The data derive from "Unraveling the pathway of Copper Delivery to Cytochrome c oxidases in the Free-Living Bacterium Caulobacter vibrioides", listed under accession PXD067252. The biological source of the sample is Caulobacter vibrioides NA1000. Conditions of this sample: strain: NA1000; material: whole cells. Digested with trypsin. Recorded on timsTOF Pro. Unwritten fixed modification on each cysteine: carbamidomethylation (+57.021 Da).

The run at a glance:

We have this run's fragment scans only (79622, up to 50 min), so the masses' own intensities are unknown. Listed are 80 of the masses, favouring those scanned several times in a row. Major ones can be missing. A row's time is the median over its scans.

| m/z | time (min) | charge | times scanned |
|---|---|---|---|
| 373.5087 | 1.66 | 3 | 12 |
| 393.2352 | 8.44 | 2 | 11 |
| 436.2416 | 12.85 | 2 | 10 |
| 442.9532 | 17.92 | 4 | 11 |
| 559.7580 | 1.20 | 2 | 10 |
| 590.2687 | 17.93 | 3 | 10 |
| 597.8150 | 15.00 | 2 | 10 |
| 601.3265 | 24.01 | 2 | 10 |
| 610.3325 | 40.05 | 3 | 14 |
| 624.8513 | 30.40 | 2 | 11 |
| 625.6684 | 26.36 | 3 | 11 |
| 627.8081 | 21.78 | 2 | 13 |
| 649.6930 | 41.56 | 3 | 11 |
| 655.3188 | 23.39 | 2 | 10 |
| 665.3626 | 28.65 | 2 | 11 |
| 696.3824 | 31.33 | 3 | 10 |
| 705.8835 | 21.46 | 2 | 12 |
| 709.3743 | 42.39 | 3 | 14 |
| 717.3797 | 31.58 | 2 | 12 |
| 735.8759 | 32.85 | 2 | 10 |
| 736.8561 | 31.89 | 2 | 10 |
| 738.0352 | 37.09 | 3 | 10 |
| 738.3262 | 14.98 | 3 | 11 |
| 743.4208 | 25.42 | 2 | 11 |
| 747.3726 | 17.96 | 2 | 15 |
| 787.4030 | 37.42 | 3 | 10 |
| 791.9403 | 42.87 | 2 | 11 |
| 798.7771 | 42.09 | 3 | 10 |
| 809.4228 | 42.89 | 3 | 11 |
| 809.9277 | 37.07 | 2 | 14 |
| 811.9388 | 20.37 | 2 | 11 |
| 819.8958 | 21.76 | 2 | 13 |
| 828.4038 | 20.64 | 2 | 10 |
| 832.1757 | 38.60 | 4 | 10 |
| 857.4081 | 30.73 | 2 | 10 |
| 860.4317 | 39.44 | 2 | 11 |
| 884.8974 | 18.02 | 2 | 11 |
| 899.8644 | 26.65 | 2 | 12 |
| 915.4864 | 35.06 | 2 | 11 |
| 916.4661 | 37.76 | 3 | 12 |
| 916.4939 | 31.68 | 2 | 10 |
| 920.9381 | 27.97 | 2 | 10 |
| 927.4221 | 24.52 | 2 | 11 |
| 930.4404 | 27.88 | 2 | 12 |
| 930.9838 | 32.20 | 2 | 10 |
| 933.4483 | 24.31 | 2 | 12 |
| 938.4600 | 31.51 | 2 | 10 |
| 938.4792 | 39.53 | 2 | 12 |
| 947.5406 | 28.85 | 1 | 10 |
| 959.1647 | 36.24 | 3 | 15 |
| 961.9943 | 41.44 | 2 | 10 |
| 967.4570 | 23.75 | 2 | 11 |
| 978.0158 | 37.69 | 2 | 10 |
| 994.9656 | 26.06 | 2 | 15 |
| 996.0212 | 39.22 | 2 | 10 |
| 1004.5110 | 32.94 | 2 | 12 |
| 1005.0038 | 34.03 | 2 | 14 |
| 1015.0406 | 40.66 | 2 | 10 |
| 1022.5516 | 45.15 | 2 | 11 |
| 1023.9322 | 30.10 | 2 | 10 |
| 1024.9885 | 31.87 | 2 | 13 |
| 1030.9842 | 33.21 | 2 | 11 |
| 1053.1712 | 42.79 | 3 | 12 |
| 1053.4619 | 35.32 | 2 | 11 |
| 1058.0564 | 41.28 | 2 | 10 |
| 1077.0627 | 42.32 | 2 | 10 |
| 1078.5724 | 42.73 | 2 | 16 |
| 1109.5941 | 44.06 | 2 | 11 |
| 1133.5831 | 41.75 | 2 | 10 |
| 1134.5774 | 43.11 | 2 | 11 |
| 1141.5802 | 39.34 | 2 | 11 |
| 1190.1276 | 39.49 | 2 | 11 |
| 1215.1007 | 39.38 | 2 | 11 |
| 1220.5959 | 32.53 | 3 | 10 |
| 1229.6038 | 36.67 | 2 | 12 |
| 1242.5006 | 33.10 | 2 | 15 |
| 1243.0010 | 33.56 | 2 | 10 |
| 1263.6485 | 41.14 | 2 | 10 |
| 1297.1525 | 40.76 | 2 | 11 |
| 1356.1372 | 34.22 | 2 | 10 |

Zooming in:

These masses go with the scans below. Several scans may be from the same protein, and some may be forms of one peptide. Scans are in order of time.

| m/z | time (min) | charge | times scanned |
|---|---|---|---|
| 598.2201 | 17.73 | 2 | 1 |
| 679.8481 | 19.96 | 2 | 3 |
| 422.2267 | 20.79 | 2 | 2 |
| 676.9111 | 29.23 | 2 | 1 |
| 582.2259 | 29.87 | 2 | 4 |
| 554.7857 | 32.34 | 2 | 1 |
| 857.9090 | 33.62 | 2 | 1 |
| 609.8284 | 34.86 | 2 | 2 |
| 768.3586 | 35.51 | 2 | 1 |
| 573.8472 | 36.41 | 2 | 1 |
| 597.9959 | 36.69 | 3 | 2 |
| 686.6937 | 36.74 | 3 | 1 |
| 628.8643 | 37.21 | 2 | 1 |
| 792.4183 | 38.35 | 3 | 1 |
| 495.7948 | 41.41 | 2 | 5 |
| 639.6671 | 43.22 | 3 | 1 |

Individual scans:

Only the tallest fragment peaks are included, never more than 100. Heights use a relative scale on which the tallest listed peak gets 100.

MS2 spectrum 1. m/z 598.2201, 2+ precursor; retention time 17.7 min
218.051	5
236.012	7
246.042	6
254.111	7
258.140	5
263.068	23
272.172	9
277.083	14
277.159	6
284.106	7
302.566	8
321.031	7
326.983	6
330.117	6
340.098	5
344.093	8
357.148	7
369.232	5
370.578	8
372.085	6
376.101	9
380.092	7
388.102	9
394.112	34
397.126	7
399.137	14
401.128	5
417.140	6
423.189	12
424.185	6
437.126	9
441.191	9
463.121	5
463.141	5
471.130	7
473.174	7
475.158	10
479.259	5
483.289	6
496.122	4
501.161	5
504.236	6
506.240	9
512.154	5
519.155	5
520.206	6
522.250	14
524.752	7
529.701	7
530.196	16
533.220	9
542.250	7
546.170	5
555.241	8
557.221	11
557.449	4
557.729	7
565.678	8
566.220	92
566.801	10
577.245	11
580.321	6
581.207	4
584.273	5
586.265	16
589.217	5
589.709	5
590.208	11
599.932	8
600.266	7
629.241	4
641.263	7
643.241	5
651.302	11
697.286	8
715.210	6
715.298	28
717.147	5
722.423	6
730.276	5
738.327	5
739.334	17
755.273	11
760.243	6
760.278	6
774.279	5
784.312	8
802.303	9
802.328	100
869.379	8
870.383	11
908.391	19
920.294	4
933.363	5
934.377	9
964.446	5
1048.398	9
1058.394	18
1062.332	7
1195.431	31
Proposed sequence: M[Oxidation]DMSEYM[Oxidation]EK (99%)
Ions assigned:
  258.140 y2-H2O+
  263.068 b2+
  376.101 b3-H2O+
  394.112 b3+
  423.189 y3+
  566.220 precursor-CH4SO++
  586.265 y4+
  589.217 precursor-H2O++
  589.709 precursor-NH3++
  651.302 y5-CH4SO+
  697.286 y5-H2O+
  715.298 y5+
  738.327 y6-CH4SO+
  784.312 y6-H2O+
  802.328 y6+
  920.294 b7+
  933.363 y7+
  1048.398 y8+
  1195.431 precursor+

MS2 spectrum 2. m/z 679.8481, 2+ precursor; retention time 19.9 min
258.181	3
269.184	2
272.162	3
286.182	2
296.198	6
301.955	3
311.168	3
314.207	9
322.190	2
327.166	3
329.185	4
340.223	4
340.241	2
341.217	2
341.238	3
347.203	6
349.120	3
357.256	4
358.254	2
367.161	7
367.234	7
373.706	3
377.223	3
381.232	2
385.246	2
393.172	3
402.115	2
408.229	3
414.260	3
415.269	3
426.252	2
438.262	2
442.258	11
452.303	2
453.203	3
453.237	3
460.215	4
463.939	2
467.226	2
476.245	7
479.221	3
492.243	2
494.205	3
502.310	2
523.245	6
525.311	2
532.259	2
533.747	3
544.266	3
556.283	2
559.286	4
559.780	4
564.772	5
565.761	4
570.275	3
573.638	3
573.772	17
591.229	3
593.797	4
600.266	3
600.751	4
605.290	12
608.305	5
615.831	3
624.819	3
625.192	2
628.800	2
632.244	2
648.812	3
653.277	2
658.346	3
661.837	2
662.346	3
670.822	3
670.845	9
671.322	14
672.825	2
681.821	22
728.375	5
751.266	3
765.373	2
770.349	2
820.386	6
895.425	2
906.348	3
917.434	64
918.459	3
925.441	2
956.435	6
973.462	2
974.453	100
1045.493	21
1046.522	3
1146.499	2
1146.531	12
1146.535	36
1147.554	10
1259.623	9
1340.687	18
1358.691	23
Proposed sequence: VLTAGPSQEETAR (99%)
Ions assigned:
  296.198 b3-H2O+
  314.207 b3+
  327.166 internal-TAGP
  347.203 y3+
  367.234 b4-H2O+
  385.246 b4+
  442.258 b5+
  476.245 y4+
  479.221 y9-NH3++
  523.245 y10++
  564.772 y11-H2O++
  573.772 y11++
  605.290 y5+
  670.845 precursor-H2O++
  820.386 y7+
  917.434 y8+
  956.435 y9-H2O+
  974.453 y9+
  1045.493 y10+
  1146.535 y11+
  1259.623 y12+
  1358.691 precursor+

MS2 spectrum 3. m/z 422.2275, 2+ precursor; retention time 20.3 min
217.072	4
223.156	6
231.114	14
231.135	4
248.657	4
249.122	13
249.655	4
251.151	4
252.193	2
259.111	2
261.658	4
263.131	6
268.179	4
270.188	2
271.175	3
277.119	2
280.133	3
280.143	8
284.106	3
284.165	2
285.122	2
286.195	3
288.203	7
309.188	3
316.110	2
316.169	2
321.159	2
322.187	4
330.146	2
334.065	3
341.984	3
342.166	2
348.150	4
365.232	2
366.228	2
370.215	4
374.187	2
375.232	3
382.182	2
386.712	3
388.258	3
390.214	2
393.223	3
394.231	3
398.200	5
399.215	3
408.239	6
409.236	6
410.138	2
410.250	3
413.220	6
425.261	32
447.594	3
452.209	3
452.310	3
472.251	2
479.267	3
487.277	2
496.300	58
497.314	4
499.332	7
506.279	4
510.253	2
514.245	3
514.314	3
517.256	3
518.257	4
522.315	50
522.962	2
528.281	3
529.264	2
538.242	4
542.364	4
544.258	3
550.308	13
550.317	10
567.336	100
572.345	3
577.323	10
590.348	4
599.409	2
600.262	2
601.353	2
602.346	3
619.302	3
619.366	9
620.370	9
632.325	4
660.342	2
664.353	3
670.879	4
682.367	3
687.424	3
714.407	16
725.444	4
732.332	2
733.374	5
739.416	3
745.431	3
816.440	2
Proposed sequence: EFAAHLR (99%)
Ions assigned:
  223.156 internal-HL-CO
  248.657 y4++
  249.122 a2+
  251.151 internal-HL
  259.111 b2-H2O+
  271.175 y2-NH3+
  277.119 b2+
  280.143 internal-AAH
  288.203 y2+
  322.187 internal-AHL
  330.146 b3-H2O+
  348.150 b3+
  393.223 internal-AAHL
  408.239 y3-NH3+
  413.220 precursor-H2O++
  425.261 y3+
  479.267 y4-NH3+
  496.300 y4+
  538.242 b5-H2O+
  550.308 y5-NH3+
  567.336 y5+
  714.407 y6+

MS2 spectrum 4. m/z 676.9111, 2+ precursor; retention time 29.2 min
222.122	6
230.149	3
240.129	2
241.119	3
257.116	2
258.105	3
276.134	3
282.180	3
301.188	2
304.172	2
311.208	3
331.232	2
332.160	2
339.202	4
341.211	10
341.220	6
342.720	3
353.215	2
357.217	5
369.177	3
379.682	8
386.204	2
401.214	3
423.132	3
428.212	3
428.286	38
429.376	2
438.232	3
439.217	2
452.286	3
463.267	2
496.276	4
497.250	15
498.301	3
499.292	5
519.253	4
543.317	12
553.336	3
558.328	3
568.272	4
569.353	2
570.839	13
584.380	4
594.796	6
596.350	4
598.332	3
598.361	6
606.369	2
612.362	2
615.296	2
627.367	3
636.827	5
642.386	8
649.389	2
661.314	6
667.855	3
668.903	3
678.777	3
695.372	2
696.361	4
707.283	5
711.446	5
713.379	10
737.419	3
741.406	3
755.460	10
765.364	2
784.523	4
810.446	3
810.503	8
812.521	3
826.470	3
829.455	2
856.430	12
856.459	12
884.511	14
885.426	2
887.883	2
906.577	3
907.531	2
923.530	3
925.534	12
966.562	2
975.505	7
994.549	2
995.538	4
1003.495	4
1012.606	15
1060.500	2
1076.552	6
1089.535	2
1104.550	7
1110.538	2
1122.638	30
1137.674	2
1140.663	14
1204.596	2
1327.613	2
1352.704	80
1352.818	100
Proposed sequence: VIQKELVDPIAK (99%)
Ions assigned:
  282.180 internal-PIA
  331.232 y3+
  341.220 b3+
  386.204 internal-QKE
  428.286 y4+
  452.286 b4-NH3+
  463.267 b8++
  498.301 y9-NH3++
  543.317 y5+
  570.839 y10++
  598.361 b5+
  627.367 y11++
  642.386 y6+
  711.446 b6+
  755.460 y7+
  810.503 b7+
  884.511 y8+
  907.531 b8-H2O+
  925.534 b8+
  1012.606 y9+
  1122.638 y10-H2O+
  1140.663 y10+
  1352.818 precursor+

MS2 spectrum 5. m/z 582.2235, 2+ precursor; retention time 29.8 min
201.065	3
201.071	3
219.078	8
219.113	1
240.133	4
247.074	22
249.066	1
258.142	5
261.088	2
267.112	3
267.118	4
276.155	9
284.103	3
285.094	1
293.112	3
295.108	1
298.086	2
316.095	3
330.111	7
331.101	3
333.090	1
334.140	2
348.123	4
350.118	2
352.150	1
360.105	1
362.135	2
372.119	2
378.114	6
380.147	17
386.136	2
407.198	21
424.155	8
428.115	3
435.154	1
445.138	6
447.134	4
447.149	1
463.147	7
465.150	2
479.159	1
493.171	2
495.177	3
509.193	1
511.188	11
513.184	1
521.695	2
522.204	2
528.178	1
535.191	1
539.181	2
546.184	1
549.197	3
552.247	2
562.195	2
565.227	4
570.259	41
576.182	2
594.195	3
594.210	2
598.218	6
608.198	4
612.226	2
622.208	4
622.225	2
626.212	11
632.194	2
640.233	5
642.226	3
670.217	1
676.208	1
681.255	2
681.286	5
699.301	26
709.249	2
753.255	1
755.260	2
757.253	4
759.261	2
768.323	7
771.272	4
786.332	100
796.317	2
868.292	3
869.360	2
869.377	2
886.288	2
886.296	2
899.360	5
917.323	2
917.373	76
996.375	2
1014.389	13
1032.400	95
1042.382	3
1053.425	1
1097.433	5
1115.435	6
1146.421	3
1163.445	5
Proposed sequence: MDMSEYMEK (99%)
Ions assigned:
  219.078 a2+
  247.074 b2+
  258.142 y2-H2O+
  276.155 y2+
  293.112 internal-EY
  330.111 internal-MSE-H2O
  348.123 internal-MSE
  350.118 a3+
  360.105 b3-H2O+
  362.135 internal-SEY-H2O
  378.114 b3+
  380.147 internal-SEY
  407.198 y3+
  424.155 internal-EYM
  447.134 b4-H2O+
  463.147 internal-DMSE
  465.150 b4+
  511.188 internal-MSEY
  552.247 y4-H2O+
  570.259 y4+
  576.182 b5-H2O+
  594.195 b5+
  681.286 y5-H2O+
  699.301 y5+
  757.253 b6+
  768.323 y6-H2O+
  786.332 y6+
  899.360 y7-H2O+
  917.373 y7+
  1014.389 y8-H2O+
  1032.400 y8+
  1163.445 precursor+

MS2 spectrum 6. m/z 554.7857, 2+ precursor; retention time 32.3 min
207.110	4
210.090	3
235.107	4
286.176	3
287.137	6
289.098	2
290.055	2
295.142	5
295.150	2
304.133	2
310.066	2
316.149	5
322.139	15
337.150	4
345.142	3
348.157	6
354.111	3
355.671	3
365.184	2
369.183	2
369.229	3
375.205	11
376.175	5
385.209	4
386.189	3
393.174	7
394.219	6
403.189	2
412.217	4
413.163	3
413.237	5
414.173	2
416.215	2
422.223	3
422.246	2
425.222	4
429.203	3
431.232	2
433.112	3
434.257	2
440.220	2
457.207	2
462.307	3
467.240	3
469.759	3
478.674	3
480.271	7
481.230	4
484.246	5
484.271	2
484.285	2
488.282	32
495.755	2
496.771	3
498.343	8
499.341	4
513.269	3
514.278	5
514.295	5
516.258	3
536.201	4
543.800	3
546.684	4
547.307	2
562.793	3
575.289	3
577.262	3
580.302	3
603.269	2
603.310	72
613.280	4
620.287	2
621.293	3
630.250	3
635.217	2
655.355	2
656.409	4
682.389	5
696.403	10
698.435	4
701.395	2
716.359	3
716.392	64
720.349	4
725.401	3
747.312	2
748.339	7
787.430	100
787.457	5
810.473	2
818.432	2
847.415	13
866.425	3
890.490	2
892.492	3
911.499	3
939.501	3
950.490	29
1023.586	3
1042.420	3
Proposed sequence: SAYALDLAER (99%)
Ions assigned:
  235.107 internal-AY
  287.137 y2-NH3+
  304.133 b3-H2O+
  322.139 b3+
  365.184 a4+
  385.209 y7-H2O++
  393.174 b4+
  394.219 y7++
  413.237 internal-ALDL
  467.240 y8-NH3++
  488.282 y4+
  603.310 y5+
  621.293 b6+
  716.359 b7-H2O+
  716.392 y6+
  787.430 y7+
  950.490 y8+

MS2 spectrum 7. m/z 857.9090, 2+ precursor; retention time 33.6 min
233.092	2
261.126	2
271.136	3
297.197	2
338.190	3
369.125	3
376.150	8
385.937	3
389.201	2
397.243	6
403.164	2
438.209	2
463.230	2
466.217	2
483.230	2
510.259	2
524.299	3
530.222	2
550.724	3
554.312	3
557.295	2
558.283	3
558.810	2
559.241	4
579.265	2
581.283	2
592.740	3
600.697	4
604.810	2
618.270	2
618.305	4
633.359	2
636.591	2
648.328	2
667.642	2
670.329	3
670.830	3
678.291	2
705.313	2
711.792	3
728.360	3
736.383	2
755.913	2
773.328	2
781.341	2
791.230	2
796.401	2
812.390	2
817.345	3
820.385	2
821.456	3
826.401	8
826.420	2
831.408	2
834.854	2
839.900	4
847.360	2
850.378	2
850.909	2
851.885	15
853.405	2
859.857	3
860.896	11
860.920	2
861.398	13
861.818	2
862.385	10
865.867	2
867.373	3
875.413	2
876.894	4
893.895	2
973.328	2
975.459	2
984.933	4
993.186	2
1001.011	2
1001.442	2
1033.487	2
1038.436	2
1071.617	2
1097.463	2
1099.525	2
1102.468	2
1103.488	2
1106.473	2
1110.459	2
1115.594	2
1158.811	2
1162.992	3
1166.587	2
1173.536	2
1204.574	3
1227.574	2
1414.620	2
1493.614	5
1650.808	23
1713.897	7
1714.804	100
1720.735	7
Proposed sequence: M[Oxidation]LDLQPHPEGGWYR (90%)
Ions assigned:
  261.126 b2+
  376.150 b3+
  466.217 b8-NH3++
  581.283 y4+
  670.329 y11++
  670.830 y11++ iso1
  847.360 y7-NH3+
  1001.442 y8+
  1173.536 b11-H2O+
  1714.804 precursor+

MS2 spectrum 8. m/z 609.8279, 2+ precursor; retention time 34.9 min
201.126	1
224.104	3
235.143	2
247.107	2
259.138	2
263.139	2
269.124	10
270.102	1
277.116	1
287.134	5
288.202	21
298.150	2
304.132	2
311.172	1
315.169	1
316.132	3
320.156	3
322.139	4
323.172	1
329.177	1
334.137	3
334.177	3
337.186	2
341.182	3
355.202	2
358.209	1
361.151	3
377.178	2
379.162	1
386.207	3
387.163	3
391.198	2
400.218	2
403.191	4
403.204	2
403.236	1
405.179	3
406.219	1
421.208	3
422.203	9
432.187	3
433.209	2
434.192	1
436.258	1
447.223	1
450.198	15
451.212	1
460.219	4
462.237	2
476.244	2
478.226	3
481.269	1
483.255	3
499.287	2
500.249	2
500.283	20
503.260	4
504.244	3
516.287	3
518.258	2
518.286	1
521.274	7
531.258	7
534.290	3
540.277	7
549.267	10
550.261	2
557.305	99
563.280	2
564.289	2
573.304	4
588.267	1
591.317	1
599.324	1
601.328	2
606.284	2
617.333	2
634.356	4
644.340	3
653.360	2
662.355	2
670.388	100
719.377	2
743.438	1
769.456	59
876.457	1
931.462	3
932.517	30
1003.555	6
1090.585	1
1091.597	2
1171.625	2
Proposed sequence: GASAYVLGPDLR (99%)
Ions assigned:
  235.143 internal-YV-CO
  259.138 a4+
  263.139 internal-YV
  269.124 b4-H2O+
  287.134 b4+
  288.202 y2+
  304.132 internal-SAY-H2O
  322.139 internal-SAY
  334.177 internal-AYV
  386.207 y3-NH3+
  421.208 internal-SAYV
  422.203 a5+
  432.187 b5-H2O+
  450.198 b5+
  483.255 y4-NH3+
  500.283 y4+
  521.274 a6+
  531.258 b6-H2O+
  540.277 y5-NH3+
  549.267 b6+
  557.305 y5+
  634.356 a7+
  644.340 b7-H2O+
  653.360 y6-NH3+
  662.355 b7+
  670.388 y6+
  719.377 b8+
  769.456 y7+
  931.462 b10+
  932.517 y8+
  1003.555 y9+
  1090.585 y10+
  1091.597 y10+ iso1

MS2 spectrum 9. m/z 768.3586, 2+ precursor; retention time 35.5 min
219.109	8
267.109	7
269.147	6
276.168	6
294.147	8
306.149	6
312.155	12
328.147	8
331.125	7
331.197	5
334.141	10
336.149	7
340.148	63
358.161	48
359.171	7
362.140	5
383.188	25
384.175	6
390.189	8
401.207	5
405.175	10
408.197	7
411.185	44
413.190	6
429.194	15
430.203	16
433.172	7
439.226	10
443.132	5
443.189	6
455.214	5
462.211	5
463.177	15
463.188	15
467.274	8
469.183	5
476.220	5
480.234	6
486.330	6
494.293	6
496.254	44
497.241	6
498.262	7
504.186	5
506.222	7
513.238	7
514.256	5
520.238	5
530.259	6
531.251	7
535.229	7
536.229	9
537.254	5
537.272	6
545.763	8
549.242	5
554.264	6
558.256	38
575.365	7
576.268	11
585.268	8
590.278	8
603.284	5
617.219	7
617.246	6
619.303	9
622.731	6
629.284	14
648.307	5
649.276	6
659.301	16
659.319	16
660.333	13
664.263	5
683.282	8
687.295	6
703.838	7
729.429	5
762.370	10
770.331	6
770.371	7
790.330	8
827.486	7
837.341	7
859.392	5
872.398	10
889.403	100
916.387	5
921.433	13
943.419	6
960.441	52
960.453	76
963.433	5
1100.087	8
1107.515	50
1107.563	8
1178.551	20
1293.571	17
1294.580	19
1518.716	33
Proposed sequence: EIDAFAETYGYTR (99%)
Ions assigned:
  276.168 y2+
  334.141 internal-DAF
  340.148 b3-H2O+
  358.161 b3+
  401.207 a4+
  405.175 internal-DAFA
  411.185 b4-H2O+
  429.194 b4+
  439.226 y3+
  496.254 y4+
  554.264 y9++
  558.256 b5-H2O+
  576.268 b5+
  629.284 b6-H2O+
  659.319 y5+
  703.838 y12++
  859.392 b8-H2O+
  889.403 y7+
  943.419 y8-NH3+
  960.441 y8+
  1107.515 y9+
  1178.551 y10+
  1293.571 y11+
  1294.580 y11+ iso1

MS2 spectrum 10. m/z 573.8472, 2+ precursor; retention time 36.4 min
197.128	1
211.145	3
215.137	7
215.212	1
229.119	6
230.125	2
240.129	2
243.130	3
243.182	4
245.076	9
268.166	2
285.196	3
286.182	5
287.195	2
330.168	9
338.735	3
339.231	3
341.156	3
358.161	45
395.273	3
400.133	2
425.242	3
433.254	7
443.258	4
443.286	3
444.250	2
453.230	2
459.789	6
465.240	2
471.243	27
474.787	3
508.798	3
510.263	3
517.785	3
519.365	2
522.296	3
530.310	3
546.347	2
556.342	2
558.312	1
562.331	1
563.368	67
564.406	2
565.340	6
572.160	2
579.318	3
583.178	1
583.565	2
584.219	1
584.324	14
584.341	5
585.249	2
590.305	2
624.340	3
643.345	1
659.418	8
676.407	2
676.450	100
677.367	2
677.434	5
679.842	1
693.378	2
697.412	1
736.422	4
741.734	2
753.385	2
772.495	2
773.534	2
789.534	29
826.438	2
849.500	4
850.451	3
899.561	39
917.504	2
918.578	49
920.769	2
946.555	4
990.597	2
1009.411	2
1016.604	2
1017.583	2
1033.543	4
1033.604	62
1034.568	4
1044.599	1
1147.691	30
Proposed sequence: IDEIILFKR (99%)
Ions assigned:
  229.119 b2+
  245.076 internal-DE
  286.182 y2-NH3+
  330.168 a3+
  338.735 y5++
  358.161 b3+
  395.273 y6++
  433.254 y3-NH3+
  453.230 b4-H2O+
  459.789 y7++
  471.243 b4+
  508.798 y8-NH3++
  546.347 y4-NH3+
  563.368 y4+
  565.340 precursor-NH3++
  584.324 b5+
  659.418 y5-NH3+
  676.450 y5+
  697.412 b6+
  772.495 y6-NH3+
  789.534 y6+
  918.578 y7+
  1033.604 y8+

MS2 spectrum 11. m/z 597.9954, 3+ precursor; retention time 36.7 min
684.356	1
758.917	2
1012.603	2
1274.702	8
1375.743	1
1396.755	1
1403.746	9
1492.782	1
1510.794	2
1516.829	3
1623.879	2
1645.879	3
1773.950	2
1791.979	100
Proposed sequence: RRPYQVVLFDEIEK (90%)
Ions assigned:
  684.356 b5-NH3+
  758.917 b12++
  1012.603 b8+
  1274.702 b10+
  1375.743 a11+
  1403.746 b11+
  1516.829 b12+
  1645.879 b13+
  1791.979 precursor+

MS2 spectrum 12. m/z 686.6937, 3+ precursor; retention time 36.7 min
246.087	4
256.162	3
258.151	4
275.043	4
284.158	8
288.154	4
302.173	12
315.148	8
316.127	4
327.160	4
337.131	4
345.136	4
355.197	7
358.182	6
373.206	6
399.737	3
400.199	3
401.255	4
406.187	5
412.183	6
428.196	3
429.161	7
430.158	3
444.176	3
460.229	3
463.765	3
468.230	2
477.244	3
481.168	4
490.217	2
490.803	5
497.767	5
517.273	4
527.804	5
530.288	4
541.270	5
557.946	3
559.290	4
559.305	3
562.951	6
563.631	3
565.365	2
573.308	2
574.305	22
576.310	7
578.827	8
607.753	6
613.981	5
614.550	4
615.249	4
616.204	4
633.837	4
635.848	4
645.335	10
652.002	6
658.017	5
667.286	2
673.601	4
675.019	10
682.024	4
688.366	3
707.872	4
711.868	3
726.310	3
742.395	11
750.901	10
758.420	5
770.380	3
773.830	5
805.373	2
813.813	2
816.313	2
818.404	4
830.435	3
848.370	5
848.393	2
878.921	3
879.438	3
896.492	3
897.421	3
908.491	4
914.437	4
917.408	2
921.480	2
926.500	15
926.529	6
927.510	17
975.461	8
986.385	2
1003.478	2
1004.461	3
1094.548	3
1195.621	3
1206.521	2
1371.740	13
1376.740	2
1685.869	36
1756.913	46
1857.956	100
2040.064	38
Proposed sequence: SLTAWQTDTKPALAPGSWK (99%)
Ions assigned:
  284.158 b3-H2O+
  302.173 b3+
  315.148 internal-WQ
  355.197 b4-H2O+
  373.206 b4+
  428.196 internal-PGSW
  463.765 y9++
  477.244 y4+
  527.804 y10++
  541.270 b5-H2O+
  559.290 b5+
  574.305 y5+
  635.848 y12++
  645.335 y6+
  758.420 y7+
  770.380 b7-H2O+
  908.491 y9-H2O+
  926.500 y9+
  927.510 y9+ iso1
  1004.461 b9+
  1371.740 y13+
  1685.869 y15+
  1756.913 y16+
  1857.956 y17+

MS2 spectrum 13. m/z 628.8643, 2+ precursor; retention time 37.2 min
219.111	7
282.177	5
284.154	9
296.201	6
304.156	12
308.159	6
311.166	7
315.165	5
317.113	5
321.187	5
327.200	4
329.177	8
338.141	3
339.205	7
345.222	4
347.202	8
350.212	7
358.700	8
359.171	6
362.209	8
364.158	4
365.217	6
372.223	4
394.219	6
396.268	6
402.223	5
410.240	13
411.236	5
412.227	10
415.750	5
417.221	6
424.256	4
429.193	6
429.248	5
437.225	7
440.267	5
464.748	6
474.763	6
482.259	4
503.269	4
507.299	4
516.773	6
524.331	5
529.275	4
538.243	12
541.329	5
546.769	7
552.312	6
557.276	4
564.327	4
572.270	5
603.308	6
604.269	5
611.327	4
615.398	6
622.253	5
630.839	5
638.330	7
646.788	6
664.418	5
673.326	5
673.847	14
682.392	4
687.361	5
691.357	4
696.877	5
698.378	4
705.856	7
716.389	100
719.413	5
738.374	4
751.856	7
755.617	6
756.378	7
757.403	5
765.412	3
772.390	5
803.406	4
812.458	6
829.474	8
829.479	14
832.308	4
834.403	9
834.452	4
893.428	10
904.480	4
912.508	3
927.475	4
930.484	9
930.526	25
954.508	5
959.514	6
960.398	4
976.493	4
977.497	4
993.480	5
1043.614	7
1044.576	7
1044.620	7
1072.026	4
Proposed sequence: VNITLPETTLR (90%)
Ions assigned:
  327.200 b3+
  358.700 y6++
  372.223 y3-NH3+
  410.240 b4-H2O+
  541.329 b5+
  698.378 y6-H2O+
  716.389 y6+
  812.458 y7-NH3+
  829.479 y7+
  912.508 y8-H2O+
  930.526 y8+
  1043.614 y9+
  1044.620 y9+ iso1

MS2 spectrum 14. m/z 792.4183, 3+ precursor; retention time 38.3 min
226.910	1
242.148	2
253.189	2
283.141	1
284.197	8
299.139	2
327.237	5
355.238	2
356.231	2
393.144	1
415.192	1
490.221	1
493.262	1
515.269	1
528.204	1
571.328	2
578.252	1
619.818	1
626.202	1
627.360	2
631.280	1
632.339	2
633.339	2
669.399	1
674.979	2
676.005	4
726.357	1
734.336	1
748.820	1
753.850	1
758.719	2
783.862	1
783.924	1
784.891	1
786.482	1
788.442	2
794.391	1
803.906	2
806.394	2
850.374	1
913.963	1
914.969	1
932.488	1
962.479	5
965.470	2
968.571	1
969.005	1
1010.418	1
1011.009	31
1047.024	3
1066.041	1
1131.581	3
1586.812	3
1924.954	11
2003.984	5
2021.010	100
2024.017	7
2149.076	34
Proposed sequence: LIGAPPGYVGYDEGGALTEAIRR (90%)
Ions assigned:
  242.148 internal-IGA
  284.197 b3+
  327.237 a4+
  355.238 b4+
  627.360 y5-NH3+
  803.906 y15++
  913.963 y17++
  962.479 y18++
  968.571 y9-H2O+
  1011.009 y19++
  1066.041 y21-H2O++
  1131.581 y22++
  2003.984 y19-NH3+
  2021.010 y19+
  2149.076 y21+

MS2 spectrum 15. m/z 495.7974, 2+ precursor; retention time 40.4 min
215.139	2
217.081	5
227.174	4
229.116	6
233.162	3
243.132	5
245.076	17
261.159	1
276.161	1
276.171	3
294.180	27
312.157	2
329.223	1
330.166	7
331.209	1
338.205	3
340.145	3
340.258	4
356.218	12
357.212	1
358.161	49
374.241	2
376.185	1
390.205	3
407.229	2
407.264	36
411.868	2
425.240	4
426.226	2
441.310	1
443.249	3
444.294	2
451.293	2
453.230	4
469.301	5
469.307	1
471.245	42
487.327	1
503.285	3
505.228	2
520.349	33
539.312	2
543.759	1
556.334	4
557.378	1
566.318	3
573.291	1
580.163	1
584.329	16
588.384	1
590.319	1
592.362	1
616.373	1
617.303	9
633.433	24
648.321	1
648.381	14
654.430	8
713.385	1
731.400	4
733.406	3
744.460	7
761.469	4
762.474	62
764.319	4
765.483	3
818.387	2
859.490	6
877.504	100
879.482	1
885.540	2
Against scan 10, this peptide measures about 156.10 Da lighter. Shared peaks include scan 10's b2+, b3+, b4+ and b5+. Moved by the same mass: that scan's y4+ to 407.264 (y3+ here), y5+ to 520.349 (y4+ here), y6+ to 633.433 (y5+ here), y7+ to 762.474 (y6+ here), y8+ to 877.504 (y7+ here).
Proposed sequence: IDEIILFK (99%)
Ions assigned:
  215.139 internal-EI-CO
  217.081 internal-DE-CO
  227.174 internal-II
  229.116 b2+
  243.132 internal-EI
  245.076 internal-DE
  261.159 internal-LF
  276.171 y2-H2O+
  294.180 y2+
  330.166 a3+
  338.205 internal-EII-H2O
  340.258 internal-IIL
  356.218 internal-EII
  358.161 b3+
  374.241 internal-ILF
  407.264 y3+
  443.249 a4+
  453.230 b4-H2O+
  469.301 internal-EIIL
  471.245 b4+
  487.327 internal-IILF
  520.349 y4+
  556.334 a5+
  566.318 b5-H2O+
  584.329 b5+
  633.433 y5+
  744.460 y6-H2O+
  762.474 y6+
  859.490 y7-H2O+
  877.504 y7+

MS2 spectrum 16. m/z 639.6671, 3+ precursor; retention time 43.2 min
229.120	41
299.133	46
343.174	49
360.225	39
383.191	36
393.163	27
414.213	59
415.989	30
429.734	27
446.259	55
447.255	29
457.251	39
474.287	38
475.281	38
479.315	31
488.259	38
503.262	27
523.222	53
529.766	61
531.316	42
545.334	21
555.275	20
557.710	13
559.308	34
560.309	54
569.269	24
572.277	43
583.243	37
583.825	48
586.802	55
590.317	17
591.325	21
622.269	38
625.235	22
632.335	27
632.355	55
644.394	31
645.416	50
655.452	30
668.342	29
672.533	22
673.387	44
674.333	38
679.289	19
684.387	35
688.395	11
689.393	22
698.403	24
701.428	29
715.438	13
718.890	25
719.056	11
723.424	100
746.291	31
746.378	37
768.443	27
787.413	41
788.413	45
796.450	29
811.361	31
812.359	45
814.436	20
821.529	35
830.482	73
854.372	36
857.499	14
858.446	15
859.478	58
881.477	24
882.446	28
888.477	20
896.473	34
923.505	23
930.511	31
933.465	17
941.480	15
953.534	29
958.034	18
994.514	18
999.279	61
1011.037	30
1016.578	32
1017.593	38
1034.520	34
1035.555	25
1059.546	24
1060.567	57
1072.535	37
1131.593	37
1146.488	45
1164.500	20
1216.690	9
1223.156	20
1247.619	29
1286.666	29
Proposed sequence: RM[Oxidation]ALALDAEALNWLADK (98%)
Ions assigned:
  429.734 b8++
  446.259 y4+
  457.251 y8-NH3++
  488.259 b4+
  529.766 b10++
  559.308 b5+
  632.335 y5+
  746.378 y6+
  787.413 b7+
  858.446 b8+
  859.478 y7+
  930.511 y8+
  1059.546 y9+

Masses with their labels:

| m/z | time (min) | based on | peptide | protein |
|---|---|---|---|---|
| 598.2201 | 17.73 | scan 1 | M[Oxidation]DMSEYM[Oxidation]EK | clpB |
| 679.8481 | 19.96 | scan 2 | VLTAGPSQEETAR | miaA |
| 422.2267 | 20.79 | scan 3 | EFAAHLR | miaA |
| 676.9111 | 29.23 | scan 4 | VIQKELVDPIAK | clpB |
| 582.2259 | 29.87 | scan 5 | MDMSEYMEK | clpB |
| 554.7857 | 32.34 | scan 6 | SAYALDLAER | miaA |
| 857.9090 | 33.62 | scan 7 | M[Oxidation]LDLQPHPEGGWYR | Cupin superfamily protein (A0A0H3C403) |
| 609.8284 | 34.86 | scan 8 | GASAYVLGPDLR | Cupin superfamily protein (A0A0H3C403) |
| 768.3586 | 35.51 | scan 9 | EIDAFAETYGYTR | HicB-family RNA-binding protein (A0A0H3CB85) |
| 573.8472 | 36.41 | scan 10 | IDEIILFKR | clpB |
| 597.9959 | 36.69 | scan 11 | RRPYQVVLFDEIEK | clpB |
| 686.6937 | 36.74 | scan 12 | SLTAWQTDTKPALAPGSWK | miaA |
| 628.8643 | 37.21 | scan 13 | VNITLPETTLR | HicB-family RNA-binding protein (A0A0H3CB85) |
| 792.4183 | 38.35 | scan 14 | LIGAPPGYVGYDEGGALTEAIRR | clpB |
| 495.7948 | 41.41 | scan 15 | IDEIILFK | clpB |
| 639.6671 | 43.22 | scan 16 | RM[Oxidation]ALALDAEALNWLADK | clpB |

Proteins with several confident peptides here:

- Scans 1, 4, 5, 10, 11, 14, 15 and 16: 7 peptides of Chaperone protein ClpB (clpB, Q9A9T4). These scans cover residues 630-638, 644-679, 755-763, 788-804 and 818-829 of its 859 residues.
- Scans 2, 3, 6 and 12: 4 peptides of tRNA dimethylallyltransferase (miaA, B8GXU1). These scans cover residues 23-32, 51-63, 180-198 and 251-257 of its 296 residues.
- Scans 7 and 8: 2 peptides of Cupin superfamily protein (CCNA_00552, A0A0H3C403). These scans cover residues 23-36 and 94-105 of its 156 residues.
- Scans 9 and 13: 2 peptides of HicB-family RNA-binding protein (CCNA_03289, A0A0H3CB85). These scans cover residues 93-116 of its 131 residues.